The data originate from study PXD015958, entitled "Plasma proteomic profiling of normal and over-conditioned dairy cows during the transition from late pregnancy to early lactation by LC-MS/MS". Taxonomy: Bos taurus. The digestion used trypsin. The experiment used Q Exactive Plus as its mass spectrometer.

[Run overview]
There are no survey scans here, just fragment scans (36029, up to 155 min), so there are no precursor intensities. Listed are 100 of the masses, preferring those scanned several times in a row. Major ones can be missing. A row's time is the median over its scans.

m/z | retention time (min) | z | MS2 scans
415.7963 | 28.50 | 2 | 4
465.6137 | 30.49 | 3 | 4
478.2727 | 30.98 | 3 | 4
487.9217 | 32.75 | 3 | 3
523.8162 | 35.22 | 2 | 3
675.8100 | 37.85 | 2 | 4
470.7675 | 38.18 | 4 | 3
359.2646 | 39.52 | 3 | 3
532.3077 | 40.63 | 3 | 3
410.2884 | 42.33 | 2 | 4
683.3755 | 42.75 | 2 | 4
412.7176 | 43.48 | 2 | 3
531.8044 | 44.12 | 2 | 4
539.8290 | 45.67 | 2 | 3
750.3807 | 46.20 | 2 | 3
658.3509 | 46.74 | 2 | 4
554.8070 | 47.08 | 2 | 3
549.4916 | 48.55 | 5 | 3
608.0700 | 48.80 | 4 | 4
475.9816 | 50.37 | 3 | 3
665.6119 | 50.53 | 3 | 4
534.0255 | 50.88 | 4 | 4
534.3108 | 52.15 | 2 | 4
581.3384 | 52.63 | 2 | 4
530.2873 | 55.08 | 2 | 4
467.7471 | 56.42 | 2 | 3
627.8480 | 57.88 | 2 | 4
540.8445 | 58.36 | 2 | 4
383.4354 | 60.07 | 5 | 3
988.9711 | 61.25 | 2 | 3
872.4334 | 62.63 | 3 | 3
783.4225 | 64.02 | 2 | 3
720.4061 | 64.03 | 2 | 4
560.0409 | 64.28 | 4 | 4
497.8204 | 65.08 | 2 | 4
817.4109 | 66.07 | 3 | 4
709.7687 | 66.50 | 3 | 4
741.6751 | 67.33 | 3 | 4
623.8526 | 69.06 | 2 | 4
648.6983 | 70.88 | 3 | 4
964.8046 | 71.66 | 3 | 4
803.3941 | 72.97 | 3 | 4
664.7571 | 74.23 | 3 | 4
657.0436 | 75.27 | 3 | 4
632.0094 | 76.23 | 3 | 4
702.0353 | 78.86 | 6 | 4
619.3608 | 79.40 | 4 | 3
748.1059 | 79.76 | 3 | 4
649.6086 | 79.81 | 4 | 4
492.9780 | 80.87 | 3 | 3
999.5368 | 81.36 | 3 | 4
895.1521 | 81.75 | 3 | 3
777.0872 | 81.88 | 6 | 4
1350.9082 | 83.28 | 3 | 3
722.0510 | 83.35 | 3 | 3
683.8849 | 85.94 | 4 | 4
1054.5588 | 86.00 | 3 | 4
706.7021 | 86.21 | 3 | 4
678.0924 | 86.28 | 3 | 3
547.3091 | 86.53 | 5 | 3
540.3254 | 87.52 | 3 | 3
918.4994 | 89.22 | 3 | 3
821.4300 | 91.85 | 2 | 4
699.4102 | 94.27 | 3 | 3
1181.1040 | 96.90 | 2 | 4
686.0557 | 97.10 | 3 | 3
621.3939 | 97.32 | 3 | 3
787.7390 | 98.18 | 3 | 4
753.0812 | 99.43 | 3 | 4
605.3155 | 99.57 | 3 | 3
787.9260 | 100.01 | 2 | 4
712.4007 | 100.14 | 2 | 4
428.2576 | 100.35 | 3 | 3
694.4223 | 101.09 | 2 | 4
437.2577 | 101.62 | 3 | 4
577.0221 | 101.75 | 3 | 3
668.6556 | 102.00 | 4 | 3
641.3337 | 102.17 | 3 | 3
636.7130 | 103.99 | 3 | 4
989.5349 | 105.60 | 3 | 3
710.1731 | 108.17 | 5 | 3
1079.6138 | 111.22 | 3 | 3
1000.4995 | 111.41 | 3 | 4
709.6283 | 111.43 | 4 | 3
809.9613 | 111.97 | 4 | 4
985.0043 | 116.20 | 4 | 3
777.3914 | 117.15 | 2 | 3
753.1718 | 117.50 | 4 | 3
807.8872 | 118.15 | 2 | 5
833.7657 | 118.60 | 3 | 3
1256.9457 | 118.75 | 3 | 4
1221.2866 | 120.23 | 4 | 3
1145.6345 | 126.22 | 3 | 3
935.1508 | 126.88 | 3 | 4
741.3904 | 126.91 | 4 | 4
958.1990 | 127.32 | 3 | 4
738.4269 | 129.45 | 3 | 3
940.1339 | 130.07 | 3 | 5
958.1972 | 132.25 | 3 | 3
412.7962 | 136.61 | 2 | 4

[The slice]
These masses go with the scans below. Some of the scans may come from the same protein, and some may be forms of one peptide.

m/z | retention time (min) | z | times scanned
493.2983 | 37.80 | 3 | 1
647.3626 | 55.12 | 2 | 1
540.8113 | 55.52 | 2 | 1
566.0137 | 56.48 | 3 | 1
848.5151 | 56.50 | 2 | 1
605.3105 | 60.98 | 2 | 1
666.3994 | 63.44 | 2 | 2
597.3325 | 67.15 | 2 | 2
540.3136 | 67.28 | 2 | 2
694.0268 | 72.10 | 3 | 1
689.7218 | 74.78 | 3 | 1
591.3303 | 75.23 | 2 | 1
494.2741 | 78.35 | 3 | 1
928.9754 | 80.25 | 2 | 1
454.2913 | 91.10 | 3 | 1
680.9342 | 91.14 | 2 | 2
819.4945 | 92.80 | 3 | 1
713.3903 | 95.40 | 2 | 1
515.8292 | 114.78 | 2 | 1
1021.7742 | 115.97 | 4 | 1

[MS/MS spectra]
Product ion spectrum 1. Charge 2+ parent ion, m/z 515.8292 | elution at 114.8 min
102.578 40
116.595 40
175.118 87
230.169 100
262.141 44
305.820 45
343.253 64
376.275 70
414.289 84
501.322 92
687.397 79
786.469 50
Best hit: [TMT6plex]-LASWVLL
Probability: 0.98
Peak identities: [(343.253, "b1 +[TMT6plex]-L"), (414.289, "b2 +A"), (501.322, "b3 +S"), (687.397, "b4 +W"), (786.469, "b5 +V"), (230.169, "intact tag")]

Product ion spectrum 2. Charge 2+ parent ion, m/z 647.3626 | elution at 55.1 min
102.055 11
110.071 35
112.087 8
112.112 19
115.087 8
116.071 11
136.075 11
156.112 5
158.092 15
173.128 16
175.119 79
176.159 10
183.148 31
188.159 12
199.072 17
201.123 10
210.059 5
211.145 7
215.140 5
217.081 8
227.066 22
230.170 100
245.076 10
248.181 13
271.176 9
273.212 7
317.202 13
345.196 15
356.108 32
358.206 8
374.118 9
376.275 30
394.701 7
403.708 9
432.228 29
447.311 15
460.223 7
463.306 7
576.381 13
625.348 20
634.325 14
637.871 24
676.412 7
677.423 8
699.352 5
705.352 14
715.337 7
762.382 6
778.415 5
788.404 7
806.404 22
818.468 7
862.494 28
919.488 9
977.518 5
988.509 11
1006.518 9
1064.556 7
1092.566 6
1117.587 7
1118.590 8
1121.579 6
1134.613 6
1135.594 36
Best hit: [TMT6plex]-SDTTATLSIR
Probability: 0.75
Other possibilities: anything else (0.25)
Peak identities: [(175.119, "y1 +R"), (862.494, "y8"), (977.518, "y9 +D"), (317.202, "b1 +[TMT6plex]-S"), (432.228, "b2 +D"), (634.325, "b4 +TT"), (705.352, "b5 +A"), (806.404, "b6 +T"), (919.488, "b7 +L"), (1006.518, "b8 +S"), (158.092, "y1-NH3"), (271.176, "y2-NH3"), (358.206, "y3-NH3"), (788.404, "b6-H2O"), (988.509, "b8-H2O"), (778.415, "a6"), (112.087, "immonium R-NH3"), (230.170, "intact tag")]

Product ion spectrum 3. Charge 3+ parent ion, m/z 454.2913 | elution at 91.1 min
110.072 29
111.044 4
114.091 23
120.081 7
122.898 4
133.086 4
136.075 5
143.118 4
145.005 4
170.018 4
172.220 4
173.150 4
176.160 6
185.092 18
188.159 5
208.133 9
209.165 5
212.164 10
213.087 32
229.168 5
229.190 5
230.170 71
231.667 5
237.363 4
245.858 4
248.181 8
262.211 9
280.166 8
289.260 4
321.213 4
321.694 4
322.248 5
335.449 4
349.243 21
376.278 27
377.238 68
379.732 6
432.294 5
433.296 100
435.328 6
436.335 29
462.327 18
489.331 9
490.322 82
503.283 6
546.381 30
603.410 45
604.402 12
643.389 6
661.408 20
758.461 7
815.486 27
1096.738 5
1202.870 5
Best hit: [TMT6plex]-FILPDLGK[TMT6plex]
Probability: 0.99
Peak identities: [(376.278, "y1 +K[TMT6plex]"), (433.296, "y2 +G"), (546.381, "y3 +L"), (661.408, "y4 +D"), (758.461, "y5 +P"), (379.732, "y5(2+)"), (377.238, "b1 +[TMT6plex]-F"), (490.322, "b2 +I"), (603.410, "b3 +L"), (815.486, "b5 +PD"), (349.243, "a1"), (462.327, "a2"), (185.092, "internal-PD-CO"), (213.087, "internal-PD"), (120.081, "immonium F"), (230.170, "intact tag")]

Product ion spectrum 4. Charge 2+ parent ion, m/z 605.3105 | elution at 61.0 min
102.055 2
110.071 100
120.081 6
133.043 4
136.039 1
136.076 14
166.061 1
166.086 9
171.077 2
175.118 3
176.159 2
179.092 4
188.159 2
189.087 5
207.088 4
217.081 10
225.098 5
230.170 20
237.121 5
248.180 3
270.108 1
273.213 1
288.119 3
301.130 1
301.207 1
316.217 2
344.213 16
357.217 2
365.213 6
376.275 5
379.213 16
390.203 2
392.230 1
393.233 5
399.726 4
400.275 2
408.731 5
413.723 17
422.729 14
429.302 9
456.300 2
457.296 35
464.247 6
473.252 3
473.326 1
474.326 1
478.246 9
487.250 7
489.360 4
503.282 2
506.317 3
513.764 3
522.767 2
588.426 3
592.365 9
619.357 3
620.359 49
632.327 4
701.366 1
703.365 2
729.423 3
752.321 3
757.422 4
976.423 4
Best hit: [TMT6plex]-NLYHSEAF
Probability: 0.99
Peak identities: [(166.086, "y1 +F"), (237.121, "y2 +A"), (344.213, "b1 +[TMT6plex]-N"), (457.296, "b2 +L"), (620.359, "b3 +Y"), (757.422, "b4 +H"), (379.213, "b4(2+)"), (422.729, "b5(2+) +S"), (487.250, "b6(2+) +E"), (522.767, "b7(2+) +A"), (413.723, "b5-H2O(2+)"), (478.246, "b6-H2O(2+)"), (513.764, "b7-H2O(2+)"), (316.217, "a1"), (429.302, "a2"), (592.365, "a3"), (729.423, "a4"), (189.087, "internal-SE-CO"), (207.088, "internal-HS-H2O"), (217.081, "internal-SE"), (225.098, "internal-HS"), (270.108, "internal-SEA-H2O"), (288.119, "internal-SEA"), (301.130, "internal-YH"), (102.055, "immonium E"), (110.071, "immonium H"), (120.081, "immonium F"), (136.076, "immonium Y"), (230.170, "intact tag")]

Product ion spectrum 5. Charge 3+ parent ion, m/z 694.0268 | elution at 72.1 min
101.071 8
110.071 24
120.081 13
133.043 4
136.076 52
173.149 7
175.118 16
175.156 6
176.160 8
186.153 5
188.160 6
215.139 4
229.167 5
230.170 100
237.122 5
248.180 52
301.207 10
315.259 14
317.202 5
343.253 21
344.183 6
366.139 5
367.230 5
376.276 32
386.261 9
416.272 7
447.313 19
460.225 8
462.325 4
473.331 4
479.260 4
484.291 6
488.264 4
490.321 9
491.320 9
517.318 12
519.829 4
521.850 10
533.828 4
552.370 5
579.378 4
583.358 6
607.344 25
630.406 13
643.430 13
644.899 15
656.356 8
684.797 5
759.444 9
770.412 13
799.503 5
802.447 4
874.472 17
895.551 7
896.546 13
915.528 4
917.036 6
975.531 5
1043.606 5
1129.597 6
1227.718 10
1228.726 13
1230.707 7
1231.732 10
Best hit: [TMT6plex]-SVTLEDTATYYC[Carbamidomethyl]AK[TMT6plex]
Probability: 0.99
Peak identities: [(376.276, "y1 +K[TMT6plex]"), (447.313, "y2 +A"), (607.344, "y3 +C[Carbamidomethyl]"), (770.412, "y4 +Y"), (317.202, "b1 +[TMT6plex]-S"), (416.272, "b2 +V"), (517.318, "b3 +T"), (630.406, "b4 +L"), (759.444, "b5 +E"), (874.472, "b6 +D"), (1129.597, "b9-H2O"), (344.183, "internal-TLE"), (133.043, "immonium C(cam)"), (136.076, "immonium Y"), (230.170, "intact tag")]

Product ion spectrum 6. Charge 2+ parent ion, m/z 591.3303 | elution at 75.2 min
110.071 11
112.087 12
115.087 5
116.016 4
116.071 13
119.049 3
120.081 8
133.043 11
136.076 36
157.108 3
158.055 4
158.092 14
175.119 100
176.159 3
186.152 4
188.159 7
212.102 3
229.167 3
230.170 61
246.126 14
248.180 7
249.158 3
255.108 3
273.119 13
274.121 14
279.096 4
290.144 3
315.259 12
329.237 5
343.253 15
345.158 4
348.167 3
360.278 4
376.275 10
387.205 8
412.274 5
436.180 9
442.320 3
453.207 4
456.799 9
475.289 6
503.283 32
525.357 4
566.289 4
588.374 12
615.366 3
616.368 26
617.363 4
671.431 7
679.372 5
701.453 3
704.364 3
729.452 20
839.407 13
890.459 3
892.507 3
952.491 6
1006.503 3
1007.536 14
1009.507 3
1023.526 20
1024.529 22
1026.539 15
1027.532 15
Best hit: [TMT6plex]-LC[Carbamidomethyl]ILYDR
Probability: 0.99
Peak identities: [(175.119, "y1 +R"), (290.144, "y2 +D"), (453.207, "y3 +Y"), (566.289, "y4 +L"), (679.372, "y5 +I"), (839.407, "y6 +C[Carbamidomethyl]"), (343.253, "b1 +[TMT6plex]-L"), (503.283, "b2 +C[Carbamidomethyl]"), (616.368, "b3 +I"), (729.452, "b4 +L"), (892.507, "b5 +Y"), (1007.536, "b6 +D"), (157.108, "y1-H2O"), (158.092, "y1-NH3"), (273.119, "y2-NH3"), (436.180, "y3-NH3"), (315.259, "a1"), (475.289, "a2"), (588.374, "a3"), (701.453, "a4"), (246.126, "internal-C[Carbamidomethyl]I-CO"), (274.121, "internal-C[Carbamidomethyl]I"), (279.096, "internal-YD"), (387.205, "internal-C[Carbamidomethyl]IL"), (112.087, "immonium R-NH3"), (133.043, "immonium C(cam)"), (136.076, "immonium Y"), (230.170, "intact tag")]

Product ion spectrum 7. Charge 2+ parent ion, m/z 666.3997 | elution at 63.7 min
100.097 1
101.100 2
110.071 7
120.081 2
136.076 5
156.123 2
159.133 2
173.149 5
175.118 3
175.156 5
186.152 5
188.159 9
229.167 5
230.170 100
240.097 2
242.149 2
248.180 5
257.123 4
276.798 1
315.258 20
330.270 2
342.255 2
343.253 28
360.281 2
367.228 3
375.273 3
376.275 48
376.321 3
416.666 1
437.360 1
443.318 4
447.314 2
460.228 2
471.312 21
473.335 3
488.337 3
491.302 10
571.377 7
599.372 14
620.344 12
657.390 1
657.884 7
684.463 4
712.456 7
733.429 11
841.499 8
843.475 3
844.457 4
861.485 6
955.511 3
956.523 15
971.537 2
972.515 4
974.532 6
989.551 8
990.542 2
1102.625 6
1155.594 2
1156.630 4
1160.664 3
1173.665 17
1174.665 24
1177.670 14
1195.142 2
Best hit: [TMT6plex]-LQQLEDK[TMT6plex]
Probability: 0.99
Peak identities: [(376.275, "y1 +K[TMT6plex]"), (491.302, "y2 +D"), (620.344, "y3 +E"), (733.429, "y4 +L"), (861.485, "y5 +Q"), (989.551, "y6 +Q"), (343.253, "b1 +[TMT6plex]-L"), (471.312, "b2 +Q"), (599.372, "b3 +Q"), (712.456, "b4 +L"), (841.499, "b5 +E"), (956.523, "b6 +D"), (843.475, "y5-H2O"), (844.457, "y5-NH3"), (971.537, "y6-H2O"), (972.515, "y6-NH3"), (315.258, "a1"), (443.318, "a2"), (571.377, "a3"), (684.463, "a4"), (657.390, "precursor-H2O(2+)"), (657.884, "precursor-NH3(2+)"), (242.149, "internal-QL"), (257.123, "internal-QQ"), (230.170, "intact tag")]

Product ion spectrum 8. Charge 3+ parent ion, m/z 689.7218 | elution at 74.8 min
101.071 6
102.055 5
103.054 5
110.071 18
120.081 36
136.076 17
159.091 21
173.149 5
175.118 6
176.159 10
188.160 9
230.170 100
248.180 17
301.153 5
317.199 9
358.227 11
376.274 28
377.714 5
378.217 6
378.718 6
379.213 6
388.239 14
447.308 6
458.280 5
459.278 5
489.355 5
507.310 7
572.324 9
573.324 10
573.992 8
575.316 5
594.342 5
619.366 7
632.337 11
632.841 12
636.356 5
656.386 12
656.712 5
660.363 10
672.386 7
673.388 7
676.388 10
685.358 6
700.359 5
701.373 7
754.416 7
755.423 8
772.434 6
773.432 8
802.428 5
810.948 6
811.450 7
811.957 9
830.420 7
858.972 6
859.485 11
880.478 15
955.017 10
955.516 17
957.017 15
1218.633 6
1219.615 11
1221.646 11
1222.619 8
Best hit: [TMT6plex]-GK[Succinyl]WEK[TMT6plex]PFEMK[TMT6plex]
Probability: 0.70
Other possibilities: anything else (0.30)
Peak identities: [(376.274, "y1 +K[TMT6plex]"), (507.310, "y2 +M"), (636.356, "y3 +E"), (880.478, "y5 +PF"), (619.366, "y6(2+) +K[TMT6plex]"), (701.373, "b3 +[TMT6plex]-GK[Succinyl]W"), (830.420, "b4 +E"), (594.342, "b5(2+) +K[TMT6plex]"), (673.388, "a3"), (802.428, "a4"), (102.055, "immonium E"), (120.081, "immonium F"), (159.091, "immonium W"), (230.170, "intact tag")]

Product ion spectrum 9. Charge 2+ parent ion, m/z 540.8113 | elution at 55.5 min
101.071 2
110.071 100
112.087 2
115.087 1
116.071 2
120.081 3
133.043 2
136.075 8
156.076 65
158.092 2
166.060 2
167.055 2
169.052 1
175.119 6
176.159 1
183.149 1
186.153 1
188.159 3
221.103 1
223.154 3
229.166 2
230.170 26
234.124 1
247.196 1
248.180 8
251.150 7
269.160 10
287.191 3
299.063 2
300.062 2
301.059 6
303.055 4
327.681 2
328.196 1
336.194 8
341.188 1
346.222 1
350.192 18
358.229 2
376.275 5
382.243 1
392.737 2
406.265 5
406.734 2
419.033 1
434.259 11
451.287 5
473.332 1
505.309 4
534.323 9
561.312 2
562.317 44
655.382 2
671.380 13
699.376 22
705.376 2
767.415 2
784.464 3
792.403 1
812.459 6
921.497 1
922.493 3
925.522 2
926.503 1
Best hit: [TMT6plex]-GFQHLLH
Probability: 0.95
Peak identities: [(156.076, "y1 +H"), (269.160, "y2 +L"), (382.243, "y3 +L"), (287.191, "b1 +[TMT6plex]-G"), (434.259, "b2 +F"), (562.317, "b3 +Q"), (699.376, "b4 +H"), (350.192, "b4(2+)"), (812.459, "b5 +L"), (406.734, "b5(2+)"), (251.150, "y2-H2O"), (341.188, "b4-H2O(2+)"), (406.265, "a2"), (534.323, "a3"), (671.380, "a4"), (784.464, "a5"), (101.071, "immonium Q"), (110.071, "immonium H"), (120.081, "immonium F"), (230.170, "intact tag")]

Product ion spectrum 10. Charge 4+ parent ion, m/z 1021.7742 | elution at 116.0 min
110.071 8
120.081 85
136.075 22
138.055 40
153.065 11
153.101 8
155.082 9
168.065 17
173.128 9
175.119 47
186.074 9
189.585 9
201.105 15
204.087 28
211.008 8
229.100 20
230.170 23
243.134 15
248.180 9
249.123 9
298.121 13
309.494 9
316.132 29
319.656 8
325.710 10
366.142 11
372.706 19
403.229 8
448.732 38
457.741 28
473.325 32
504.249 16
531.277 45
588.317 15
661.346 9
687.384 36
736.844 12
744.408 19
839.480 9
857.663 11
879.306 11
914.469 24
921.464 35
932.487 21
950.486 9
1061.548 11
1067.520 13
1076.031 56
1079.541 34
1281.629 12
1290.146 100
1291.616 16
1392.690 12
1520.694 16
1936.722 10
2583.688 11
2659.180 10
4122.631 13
Best hit: [TMT6plex]-GTEAVGSTFLEAIPMSLPPDVEFNRPFLC[Carbamidomethyl]ILYDR
Probability: 0.90
Peak identities: [(175.119, "y1 +R"), (921.464, "y14(2+)"), (1076.031, "y17(2+) +PPD"), (1290.146, "y21(2+)"), (588.317, "b4"), (687.384, "b5 +V"), (744.408, "b6 +G"), (932.487, "b8 +ST"), (1079.541, "b9 +F"), (1067.520, "y17-NH3(2+)"), (1281.629, "y21-NH3(2+)"), (914.469, "b8-H2O"), (1061.548, "b9-H2O"), (201.105, "internal-PM-CO"), (229.100, "internal-PM"), (243.134, "internal-LE"), (249.123, "internal-TF"), (298.121, "internal-PMS-H2O"), (316.132, "internal-PMS"), (120.081, "immonium F"), (136.075, "immonium Y"), (230.170, "intact tag")]

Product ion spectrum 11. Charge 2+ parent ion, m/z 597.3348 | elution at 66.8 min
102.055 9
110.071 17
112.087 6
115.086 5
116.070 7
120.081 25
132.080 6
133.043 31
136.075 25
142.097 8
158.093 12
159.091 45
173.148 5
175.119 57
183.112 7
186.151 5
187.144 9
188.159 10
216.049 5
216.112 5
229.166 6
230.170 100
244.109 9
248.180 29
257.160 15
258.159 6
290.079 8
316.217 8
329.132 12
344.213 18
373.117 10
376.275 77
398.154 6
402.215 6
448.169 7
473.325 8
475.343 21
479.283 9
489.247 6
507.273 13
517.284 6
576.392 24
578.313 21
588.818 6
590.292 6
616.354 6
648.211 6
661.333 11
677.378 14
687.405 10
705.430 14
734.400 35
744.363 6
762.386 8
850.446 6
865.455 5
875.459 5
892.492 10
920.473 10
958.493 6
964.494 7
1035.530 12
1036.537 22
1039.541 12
Best hit: [TMT6plex]-NYAVGWVR
Probability: 0.99
Peak identities: [(175.119, "y1 +R"), (517.284, "y4 +GWV"), (616.354, "y5 +V"), (687.405, "y6 +A"), (850.446, "y7 +Y"), (344.213, "b1 +[TMT6plex]-N"), (507.273, "b2 +Y"), (578.313, "b3 +A"), (677.378, "b4 +V"), (734.400, "b5 +G"), (920.473, "b6 +W"), (158.093, "y1-NH3"), (257.160, "y2-NH3"), (316.217, "a1"), (479.283, "a2"), (588.818, "precursor-NH3(2+)"), (112.087, "immonium R-NH3"), (136.075, "immonium Y"), (159.091, "immonium W"), (230.170, "intact tag")]

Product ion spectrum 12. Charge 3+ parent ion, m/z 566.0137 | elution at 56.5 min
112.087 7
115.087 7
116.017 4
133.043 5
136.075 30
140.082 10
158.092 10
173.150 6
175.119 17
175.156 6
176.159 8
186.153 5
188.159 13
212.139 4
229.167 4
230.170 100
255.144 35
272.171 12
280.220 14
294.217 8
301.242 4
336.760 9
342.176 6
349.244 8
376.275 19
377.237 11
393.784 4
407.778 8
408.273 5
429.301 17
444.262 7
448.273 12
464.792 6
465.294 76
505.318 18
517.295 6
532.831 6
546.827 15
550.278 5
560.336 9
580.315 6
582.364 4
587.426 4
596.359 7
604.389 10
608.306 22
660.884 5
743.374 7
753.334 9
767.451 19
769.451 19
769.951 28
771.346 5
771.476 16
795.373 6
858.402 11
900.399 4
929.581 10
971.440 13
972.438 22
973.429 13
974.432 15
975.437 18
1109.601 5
Best hit: [TMT6plex]-K[TMT6plex]INDYVEK[TMT6plex]
Probability: 0.99
Peak identities: [(376.275, "y1 +K[TMT6plex]"), (505.318, "y2 +E"), (604.389, "y3 +V"), (767.451, "y4 +Y"), (1109.601, "y7 +IND"), (587.426, "b1 +[TMT6plex]-K[TMT6plex]"), (294.217, "b1(2+)"), (407.778, "b3(2+) +IN"), (929.581, "b4 +D"), (465.294, "b4(2+)"), (546.827, "b5(2+) +Y"), (596.359, "b6(2+) +V"), (660.884, "b7(2+) +E"), (560.336, "precursor-NH3(3+)"), (136.075, "immonium Y"), (230.170, "intact tag")]

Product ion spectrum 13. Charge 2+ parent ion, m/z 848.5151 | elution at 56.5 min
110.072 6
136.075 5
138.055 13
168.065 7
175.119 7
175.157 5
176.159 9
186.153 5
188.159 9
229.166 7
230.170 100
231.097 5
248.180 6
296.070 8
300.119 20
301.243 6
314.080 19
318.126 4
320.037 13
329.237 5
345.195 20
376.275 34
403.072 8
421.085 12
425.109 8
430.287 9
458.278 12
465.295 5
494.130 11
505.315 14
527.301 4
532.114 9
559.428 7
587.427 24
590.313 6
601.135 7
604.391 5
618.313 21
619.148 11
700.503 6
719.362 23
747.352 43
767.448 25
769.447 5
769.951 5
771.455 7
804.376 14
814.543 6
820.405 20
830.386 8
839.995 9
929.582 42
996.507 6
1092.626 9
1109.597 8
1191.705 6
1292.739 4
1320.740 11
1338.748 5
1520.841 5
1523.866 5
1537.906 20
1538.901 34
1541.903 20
Same neutral mass as scan 12, in a different charge state and at about the same time. Recurring here: that scan's b1, b4, b4(2+), y1, y2, y3, y4 and y7.
Best hit: [TMT6plex]-K[TMT6plex]INDYVEK[TMT6plex]
Probability: 0.99
Peak identities: [(376.275, "y1 +K[TMT6plex]"), (505.315, "y2 +E"), (604.391, "y3 +V"), (767.448, "y4 +Y"), (996.507, "y6 +ND"), (1109.597, "y7 +I"), (587.427, "b1 +[TMT6plex]-K[TMT6plex]"), (700.503, "b2 +I"), (814.543, "b3 +N"), (929.582, "b4 +D"), (465.295, "b4(2+)"), (1092.626, "b5 +Y"), (1191.705, "b6 +V"), (1320.740, "b7 +E"), (559.428, "a1"), (839.995, "precursor-NH3(2+)"), (136.075, "immonium Y"), (230.170, "intact tag")]

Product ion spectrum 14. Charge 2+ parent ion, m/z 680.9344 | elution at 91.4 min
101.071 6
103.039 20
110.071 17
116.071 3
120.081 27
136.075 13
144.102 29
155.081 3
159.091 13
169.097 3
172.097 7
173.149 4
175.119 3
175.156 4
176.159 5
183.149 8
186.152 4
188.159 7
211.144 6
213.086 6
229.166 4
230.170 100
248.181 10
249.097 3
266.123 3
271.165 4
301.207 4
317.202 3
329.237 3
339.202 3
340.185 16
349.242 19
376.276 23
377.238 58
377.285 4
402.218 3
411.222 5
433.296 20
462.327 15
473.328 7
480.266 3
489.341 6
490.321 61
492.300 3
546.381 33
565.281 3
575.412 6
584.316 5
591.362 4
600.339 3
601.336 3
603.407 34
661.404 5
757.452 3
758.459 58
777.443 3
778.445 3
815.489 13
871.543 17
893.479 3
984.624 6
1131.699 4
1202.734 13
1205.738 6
Same neutral mass as scan 3, in a different charge state and at about the same time. Shared peaks include scan 3's b2, b3, b5, y1, y2, y3, y4 and y5.
Best hit: [TMT6plex]-FILPDLGK[TMT6plex]
Probability: 0.99
Peak identities: [(376.276, "y1 +K[TMT6plex]"), (433.296, "y2 +G"), (546.381, "y3 +L"), (661.404, "y4 +D"), (758.459, "y5 +P"), (871.543, "y6 +L"), (984.624, "y7 +I"), (377.238, "b1 +[TMT6plex]-F"), (490.321, "b2 +I"), (603.407, "b3 +L"), (815.489, "b5 +PD"), (349.242, "a1"), (462.327, "a2"), (575.412, "a3"), (183.149, "internal-LP-CO"), (211.144, "internal-LP"), (213.086, "internal-PD"), (120.081, "immonium F"), (230.170, "intact tag")]

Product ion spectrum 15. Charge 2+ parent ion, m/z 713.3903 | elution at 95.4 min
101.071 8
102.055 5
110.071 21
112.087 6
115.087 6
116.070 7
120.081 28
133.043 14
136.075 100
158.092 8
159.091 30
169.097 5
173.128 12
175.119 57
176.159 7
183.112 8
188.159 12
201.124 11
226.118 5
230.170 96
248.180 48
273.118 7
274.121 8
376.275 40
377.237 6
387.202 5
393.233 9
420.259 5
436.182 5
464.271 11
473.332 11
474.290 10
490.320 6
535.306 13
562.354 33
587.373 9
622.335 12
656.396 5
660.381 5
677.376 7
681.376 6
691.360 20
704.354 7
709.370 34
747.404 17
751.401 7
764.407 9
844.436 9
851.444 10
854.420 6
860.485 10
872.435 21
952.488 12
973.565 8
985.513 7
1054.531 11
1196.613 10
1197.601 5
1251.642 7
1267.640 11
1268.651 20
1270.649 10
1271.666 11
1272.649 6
Against scan 6, this peptide measures about 244.12 Da heavier. Recurring here: scan 6's y1. Moved by the same mass: scan 6's b1 to 587.373 (b3 here), b2 to 747.404 (b4 here), b3 to 860.485 (b5 here), b4 to 973.565 (b6 here).
Best hit: [TMT6plex]-PFLC[Carbamidomethyl]ILYDR
Probability: 0.99
Peak identities: [(175.119, "y1 +R"), (952.488, "y7"), (474.290, "b2 +[TMT6plex]-PF"), (587.373, "b3 +L"), (747.404, "b4 +C[Carbamidomethyl]"), (860.485, "b5 +I"), (973.565, "b6 +L"), (158.092, "y1-NH3"), (273.118, "y2-NH3"), (436.182, "y3-NH3"), (387.202, "internal-LC[Carbamidomethyl]I"), (112.087, "immonium R-NH3"), (120.081, "immonium F"), (133.043, "immonium C(cam)"), (136.075, "immonium Y"), (230.170, "intact tag")]

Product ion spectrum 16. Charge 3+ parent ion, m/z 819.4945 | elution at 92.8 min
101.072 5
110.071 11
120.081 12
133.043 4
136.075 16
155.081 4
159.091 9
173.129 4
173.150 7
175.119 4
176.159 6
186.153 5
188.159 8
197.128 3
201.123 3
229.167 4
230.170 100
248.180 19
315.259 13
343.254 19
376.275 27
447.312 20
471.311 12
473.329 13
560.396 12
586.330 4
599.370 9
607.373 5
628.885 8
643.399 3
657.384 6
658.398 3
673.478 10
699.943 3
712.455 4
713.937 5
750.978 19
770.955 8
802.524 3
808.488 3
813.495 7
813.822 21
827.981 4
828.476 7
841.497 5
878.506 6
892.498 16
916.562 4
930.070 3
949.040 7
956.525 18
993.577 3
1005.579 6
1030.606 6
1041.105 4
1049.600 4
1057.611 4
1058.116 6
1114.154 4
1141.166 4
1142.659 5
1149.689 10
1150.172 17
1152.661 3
Relative to scan 7, this peptide measures about 1124.68 Da heavier. Recurring here: that scan's b1, b2, b3, b4, b5, b6 and y1.
Best hit: [TMT6plex]-LQQLEDK[TMT6plex]LNNELLAK[TMT6plex]
Probability: 0.99
Peak identities: [(376.275, "y1 +K[TMT6plex]"), (447.312, "y2 +A"), (560.396, "y3 +L"), (673.478, "y4 +L"), (802.524, "y5 +E"), (916.562, "y6 +N"), (1030.606, "y7 +N"), (750.978, "y9(2+) +K[TMT6plex]L"), (808.488, "y10(2+) +D"), (993.577, "y13(2+) +QLE"), (1057.611, "y14(2+) +Q"), (343.254, "b1 +[TMT6plex]-L"), (471.311, "b2 +Q"), (599.370, "b3 +Q"), (712.455, "b4 +L"), (841.497, "b5 +E"), (956.525, "b6 +D"), (713.937, "b8(2+) +K[TMT6plex]L"), (770.955, "b9(2+) +N"), (827.981, "b10(2+) +N"), (892.498, "b11(2+) +E"), (949.040, "b12(2+) +L"), (1005.579, "b13(2+) +L"), (1041.105, "b14(2+) +A"), (315.259, "a1"), (813.495, "precursor-H2O(3+)"), (813.822, "precursor-NH3(3+)"), (101.072, "immonium Q"), (230.170, "intact tag"), (828.476, "b10(2+) isotope"), (1058.116, "y14(2+) isotope")]

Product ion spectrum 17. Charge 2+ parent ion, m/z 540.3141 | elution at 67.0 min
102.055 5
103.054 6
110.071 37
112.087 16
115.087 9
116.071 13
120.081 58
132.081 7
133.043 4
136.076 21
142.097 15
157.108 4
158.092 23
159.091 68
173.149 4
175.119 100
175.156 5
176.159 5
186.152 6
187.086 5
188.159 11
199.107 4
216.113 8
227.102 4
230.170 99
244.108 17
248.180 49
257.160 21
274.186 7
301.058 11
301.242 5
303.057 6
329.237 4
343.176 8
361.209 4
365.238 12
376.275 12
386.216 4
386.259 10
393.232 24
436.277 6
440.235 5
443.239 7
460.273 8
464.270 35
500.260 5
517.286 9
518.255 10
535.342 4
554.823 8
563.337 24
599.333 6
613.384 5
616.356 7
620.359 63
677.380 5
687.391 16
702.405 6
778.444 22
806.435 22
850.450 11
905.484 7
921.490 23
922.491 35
Compared with scan 11, this peptide measures about 114.04 Da lighter. Shared peaks include that scan's y1, y4, y5 and y6. Moved by the same mass: scan 11's b2 to 393.232 (b1 here), b3 to 464.270 (b2 here), b4 to 563.337 (b3 here), b5 to 620.359 (b4 here), b6 to 806.435 (b5 here).
Best hit: [TMT6plex]-YAVGWVR
Probability: 0.99
Peak identities: [(175.119, "y1 +R"), (274.186, "y2 +V"), (517.286, "y4 +GW"), (616.356, "y5 +V"), (687.391, "y6 +A"), (393.232, "b1 +[TMT6plex]-Y"), (464.270, "b2 +A"), (563.337, "b3 +V"), (620.359, "b4 +G"), (806.435, "b5 +W"), (157.108, "y1-H2O"), (158.092, "y1-NH3"), (257.160, "y2-NH3"), (443.239, "y3-NH3"), (500.260, "y4-NH3"), (599.333, "y5-NH3"), (365.238, "a1"), (436.277, "a2"), (535.342, "a3"), (778.444, "a5"), (216.113, "internal-GW-CO"), (244.108, "internal-GW"), (343.176, "internal-VGW"), (112.087, "immonium R-NH3"), (136.076, "immonium Y"), (159.091, "immonium W"), (230.170, "intact tag")]

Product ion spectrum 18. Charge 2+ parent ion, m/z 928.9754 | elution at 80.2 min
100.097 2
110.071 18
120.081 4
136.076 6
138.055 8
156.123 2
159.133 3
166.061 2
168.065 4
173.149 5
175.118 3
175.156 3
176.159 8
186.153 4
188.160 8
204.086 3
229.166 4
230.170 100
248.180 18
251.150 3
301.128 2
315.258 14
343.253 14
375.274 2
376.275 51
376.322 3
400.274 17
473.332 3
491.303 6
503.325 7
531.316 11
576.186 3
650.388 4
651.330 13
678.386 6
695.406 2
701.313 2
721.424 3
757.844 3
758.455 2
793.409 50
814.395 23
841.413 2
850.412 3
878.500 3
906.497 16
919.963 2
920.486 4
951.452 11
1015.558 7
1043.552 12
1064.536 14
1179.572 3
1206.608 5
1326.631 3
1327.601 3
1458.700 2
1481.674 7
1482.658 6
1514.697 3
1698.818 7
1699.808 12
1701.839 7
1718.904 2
Best hit: [TMT6plex]-LGMFDLHYC[Carbamidomethyl]DK[TMT6plex]
Probability: 0.99
Peak identities: [(376.275, "y1 +K[TMT6plex]"), (491.303, "y2 +D"), (651.330, "y3 +C[Carbamidomethyl]"), (814.395, "y4 +Y"), (951.452, "y5 +H"), (1064.536, "y6 +L"), (1179.572, "y7 +D"), (1326.631, "y8 +F"), (1514.697, "y10 +GM"), (757.844, "y10(2+)"), (343.253, "b1 +[TMT6plex]-L"), (400.274, "b2 +G"), (531.316, "b3 +M"), (678.386, "b4 +F"), (793.409, "b5 +D"), (906.497, "b6 +L"), (1043.552, "b7 +H"), (1206.608, "b8 +Y"), (1481.674, "b10 +C[Carbamidomethyl]D"), (315.258, "a1"), (503.325, "a3"), (650.388, "a4"), (878.500, "a6"), (1015.558, "a7"), (919.963, "precursor-H2O(2+)"), (251.150, "internal-LH"), (301.128, "internal-HY"), (576.186, "internal-HYC[Carbamidomethyl]D"), (110.071, "immonium H"), (120.081, "immonium F"), (136.076, "immonium Y"), (230.170, "intact tag")]

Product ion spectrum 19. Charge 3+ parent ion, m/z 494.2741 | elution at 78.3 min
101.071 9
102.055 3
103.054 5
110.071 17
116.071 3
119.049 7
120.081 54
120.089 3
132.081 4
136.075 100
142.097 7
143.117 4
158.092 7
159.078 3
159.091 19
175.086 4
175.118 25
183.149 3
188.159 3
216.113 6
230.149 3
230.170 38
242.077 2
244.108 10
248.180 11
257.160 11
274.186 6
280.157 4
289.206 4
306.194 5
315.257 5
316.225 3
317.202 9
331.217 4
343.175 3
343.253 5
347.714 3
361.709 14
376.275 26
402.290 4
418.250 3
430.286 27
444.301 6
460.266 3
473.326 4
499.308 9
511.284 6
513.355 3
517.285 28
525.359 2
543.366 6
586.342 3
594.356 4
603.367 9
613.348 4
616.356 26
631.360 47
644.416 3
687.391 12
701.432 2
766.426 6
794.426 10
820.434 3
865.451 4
Against scan 11, the neutral mass is about 287.15 Da heavier. Shared peaks include scan 11's y1, y4, y5 and y6. Shifted by that mass: that scan's b1 to 631.360 (b4 here), b2 to 794.426 (b5 here), b3 to 865.451 (b6 here).
Best hit: [TMT6plex]-SLSNYAVGWVR
Probability: 0.99
Peak identities: [(175.118, "y1 +R"), (274.186, "y2 +V"), (460.266, "y3 +W"), (517.285, "y4 +G"), (616.356, "y5 +V"), (687.391, "y6 +A"), (317.202, "b1 +[TMT6plex]-S"), (430.286, "b2 +L"), (631.360, "b4 +SN"), (794.426, "b5 +Y"), (865.451, "b6 +A"), (158.092, "y1-NH3"), (257.160, "y2-NH3"), (499.308, "b3-H2O"), (613.348, "b4-H2O"), (289.206, "a1"), (402.290, "a2"), (603.367, "a4"), (766.426, "a5"), (216.113, "internal-GW-CO"), (244.108, "internal-GW"), (343.175, "internal-VGW"), (136.075, "immonium Y"), (159.091, "immonium W"), (230.170, "intact tag")]

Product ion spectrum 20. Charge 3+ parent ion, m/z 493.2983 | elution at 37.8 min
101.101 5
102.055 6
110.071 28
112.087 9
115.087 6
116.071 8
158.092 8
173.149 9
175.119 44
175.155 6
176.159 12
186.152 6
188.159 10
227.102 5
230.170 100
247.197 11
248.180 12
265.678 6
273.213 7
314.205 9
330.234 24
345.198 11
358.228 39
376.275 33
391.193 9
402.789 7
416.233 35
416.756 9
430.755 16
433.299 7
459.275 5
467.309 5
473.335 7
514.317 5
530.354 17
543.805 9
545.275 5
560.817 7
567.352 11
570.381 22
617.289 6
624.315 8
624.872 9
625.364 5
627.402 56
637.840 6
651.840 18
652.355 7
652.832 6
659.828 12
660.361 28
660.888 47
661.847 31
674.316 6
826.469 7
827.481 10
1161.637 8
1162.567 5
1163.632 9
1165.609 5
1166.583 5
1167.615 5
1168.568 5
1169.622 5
Best hit: [TMT6plex]-DAEEAK[TMT6plex]K[TMT6plex]
Probability: 0.90
Peak identities: [(376.275, "y1 +K[TMT6plex]"), (402.789, "y3(2+) +AK[TMT6plex]"), (467.309, "y4(2+) +E"), (567.352, "y6(2+) +AE"), (345.198, "b1 +[TMT6plex]-D"), (416.233, "b2 +A"), (545.275, "b3 +E"), (674.316, "b4 +E"), (102.055, "immonium E"), (230.170, "intact tag")]

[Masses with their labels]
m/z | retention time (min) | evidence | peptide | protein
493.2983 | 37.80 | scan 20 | [TMT6plex]-DAEEAK[TMT6plex]K[TMT6plex] | SERPINA1
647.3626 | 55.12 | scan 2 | [TMT6plex]-SDTTATLSIR (uncertain) | -
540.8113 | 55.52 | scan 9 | [TMT6plex]-GFQHLLH | SERPINA1
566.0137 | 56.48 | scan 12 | [TMT6plex]-K[TMT6plex]INDYVEK[TMT6plex] | SERPINA1
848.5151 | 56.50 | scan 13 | [TMT6plex]-K[TMT6plex]INDYVEK[TMT6plex] | SERPINA1
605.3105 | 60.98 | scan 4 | [TMT6plex]-NLYHSEAF | SERPINA1
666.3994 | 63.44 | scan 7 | [TMT6plex]-LQQLEDK[TMT6plex] | SERPINA1
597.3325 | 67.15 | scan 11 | [TMT6plex]-NYAVGWVR | Ig heavy chain variable region (A0A6B9SDY5)
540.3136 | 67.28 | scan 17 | [TMT6plex]-YAVGWVR | Ig heavy chain variable region (A0A6B9SDY5)
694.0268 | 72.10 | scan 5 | [TMT6plex]-SVTLEDTATYYC[Carbamidomethyl]AK[TMT6plex] | Ig heavy chain variable region (A0A6B9SDY5)
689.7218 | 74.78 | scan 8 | [TMT6plex]-GK[Succinyl]WEK[TMT6plex]PFEMK[TMT6plex] (uncertain) | SERPINA1, if the peptide is right
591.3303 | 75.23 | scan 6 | [TMT6plex]-LC[Carbamidomethyl]ILYDR | SERPINA1
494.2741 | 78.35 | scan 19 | [TMT6plex]-SLSNYAVGWVR | Ig heavy chain variable region (A0A6B9SDY5)
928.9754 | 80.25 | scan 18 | [TMT6plex]-LGMFDLHYC[Carbamidomethyl]DK[TMT6plex] | SERPINA1
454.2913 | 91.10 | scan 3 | [TMT6plex]-FILPDLGK[TMT6plex] | SERPINA1
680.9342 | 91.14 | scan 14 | [TMT6plex]-FILPDLGK[TMT6plex] | SERPINA1
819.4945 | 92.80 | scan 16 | [TMT6plex]-LQQLEDK[TMT6plex]LNNELLAK[TMT6plex] | SERPINA1
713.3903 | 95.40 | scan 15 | [TMT6plex]-PFLC[Carbamidomethyl]ILYDR | SERPINA1
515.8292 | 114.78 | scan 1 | [TMT6plex]-LASWVLL | SERPINA1
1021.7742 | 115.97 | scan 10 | [TMT6plex]-GTEAVGSTFLEAIPMSLPPDVEFNRPFLC[Carbamidomethyl]ILYDR | SERPINA1

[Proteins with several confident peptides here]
- Scans 1, 3, 4, 6, 7, 9, 10, 12, 13, 14, 15, 16, 18 and 20: 12 peptides of Alpha-1-antiproteinase (SERPINA1, P34955). These scans cover residues 117-123, 158-165, 171-185, 246-263, 274-296 and 366-399 of its 416 residues. Scan 8 may belong here too.
- Scans 5, 11, 17 and 19: 4 peptides of Ig heavy chain variable region (A0A6B9SDY5). These scans cover residues 28-38 and 84-97 of its 129 residues.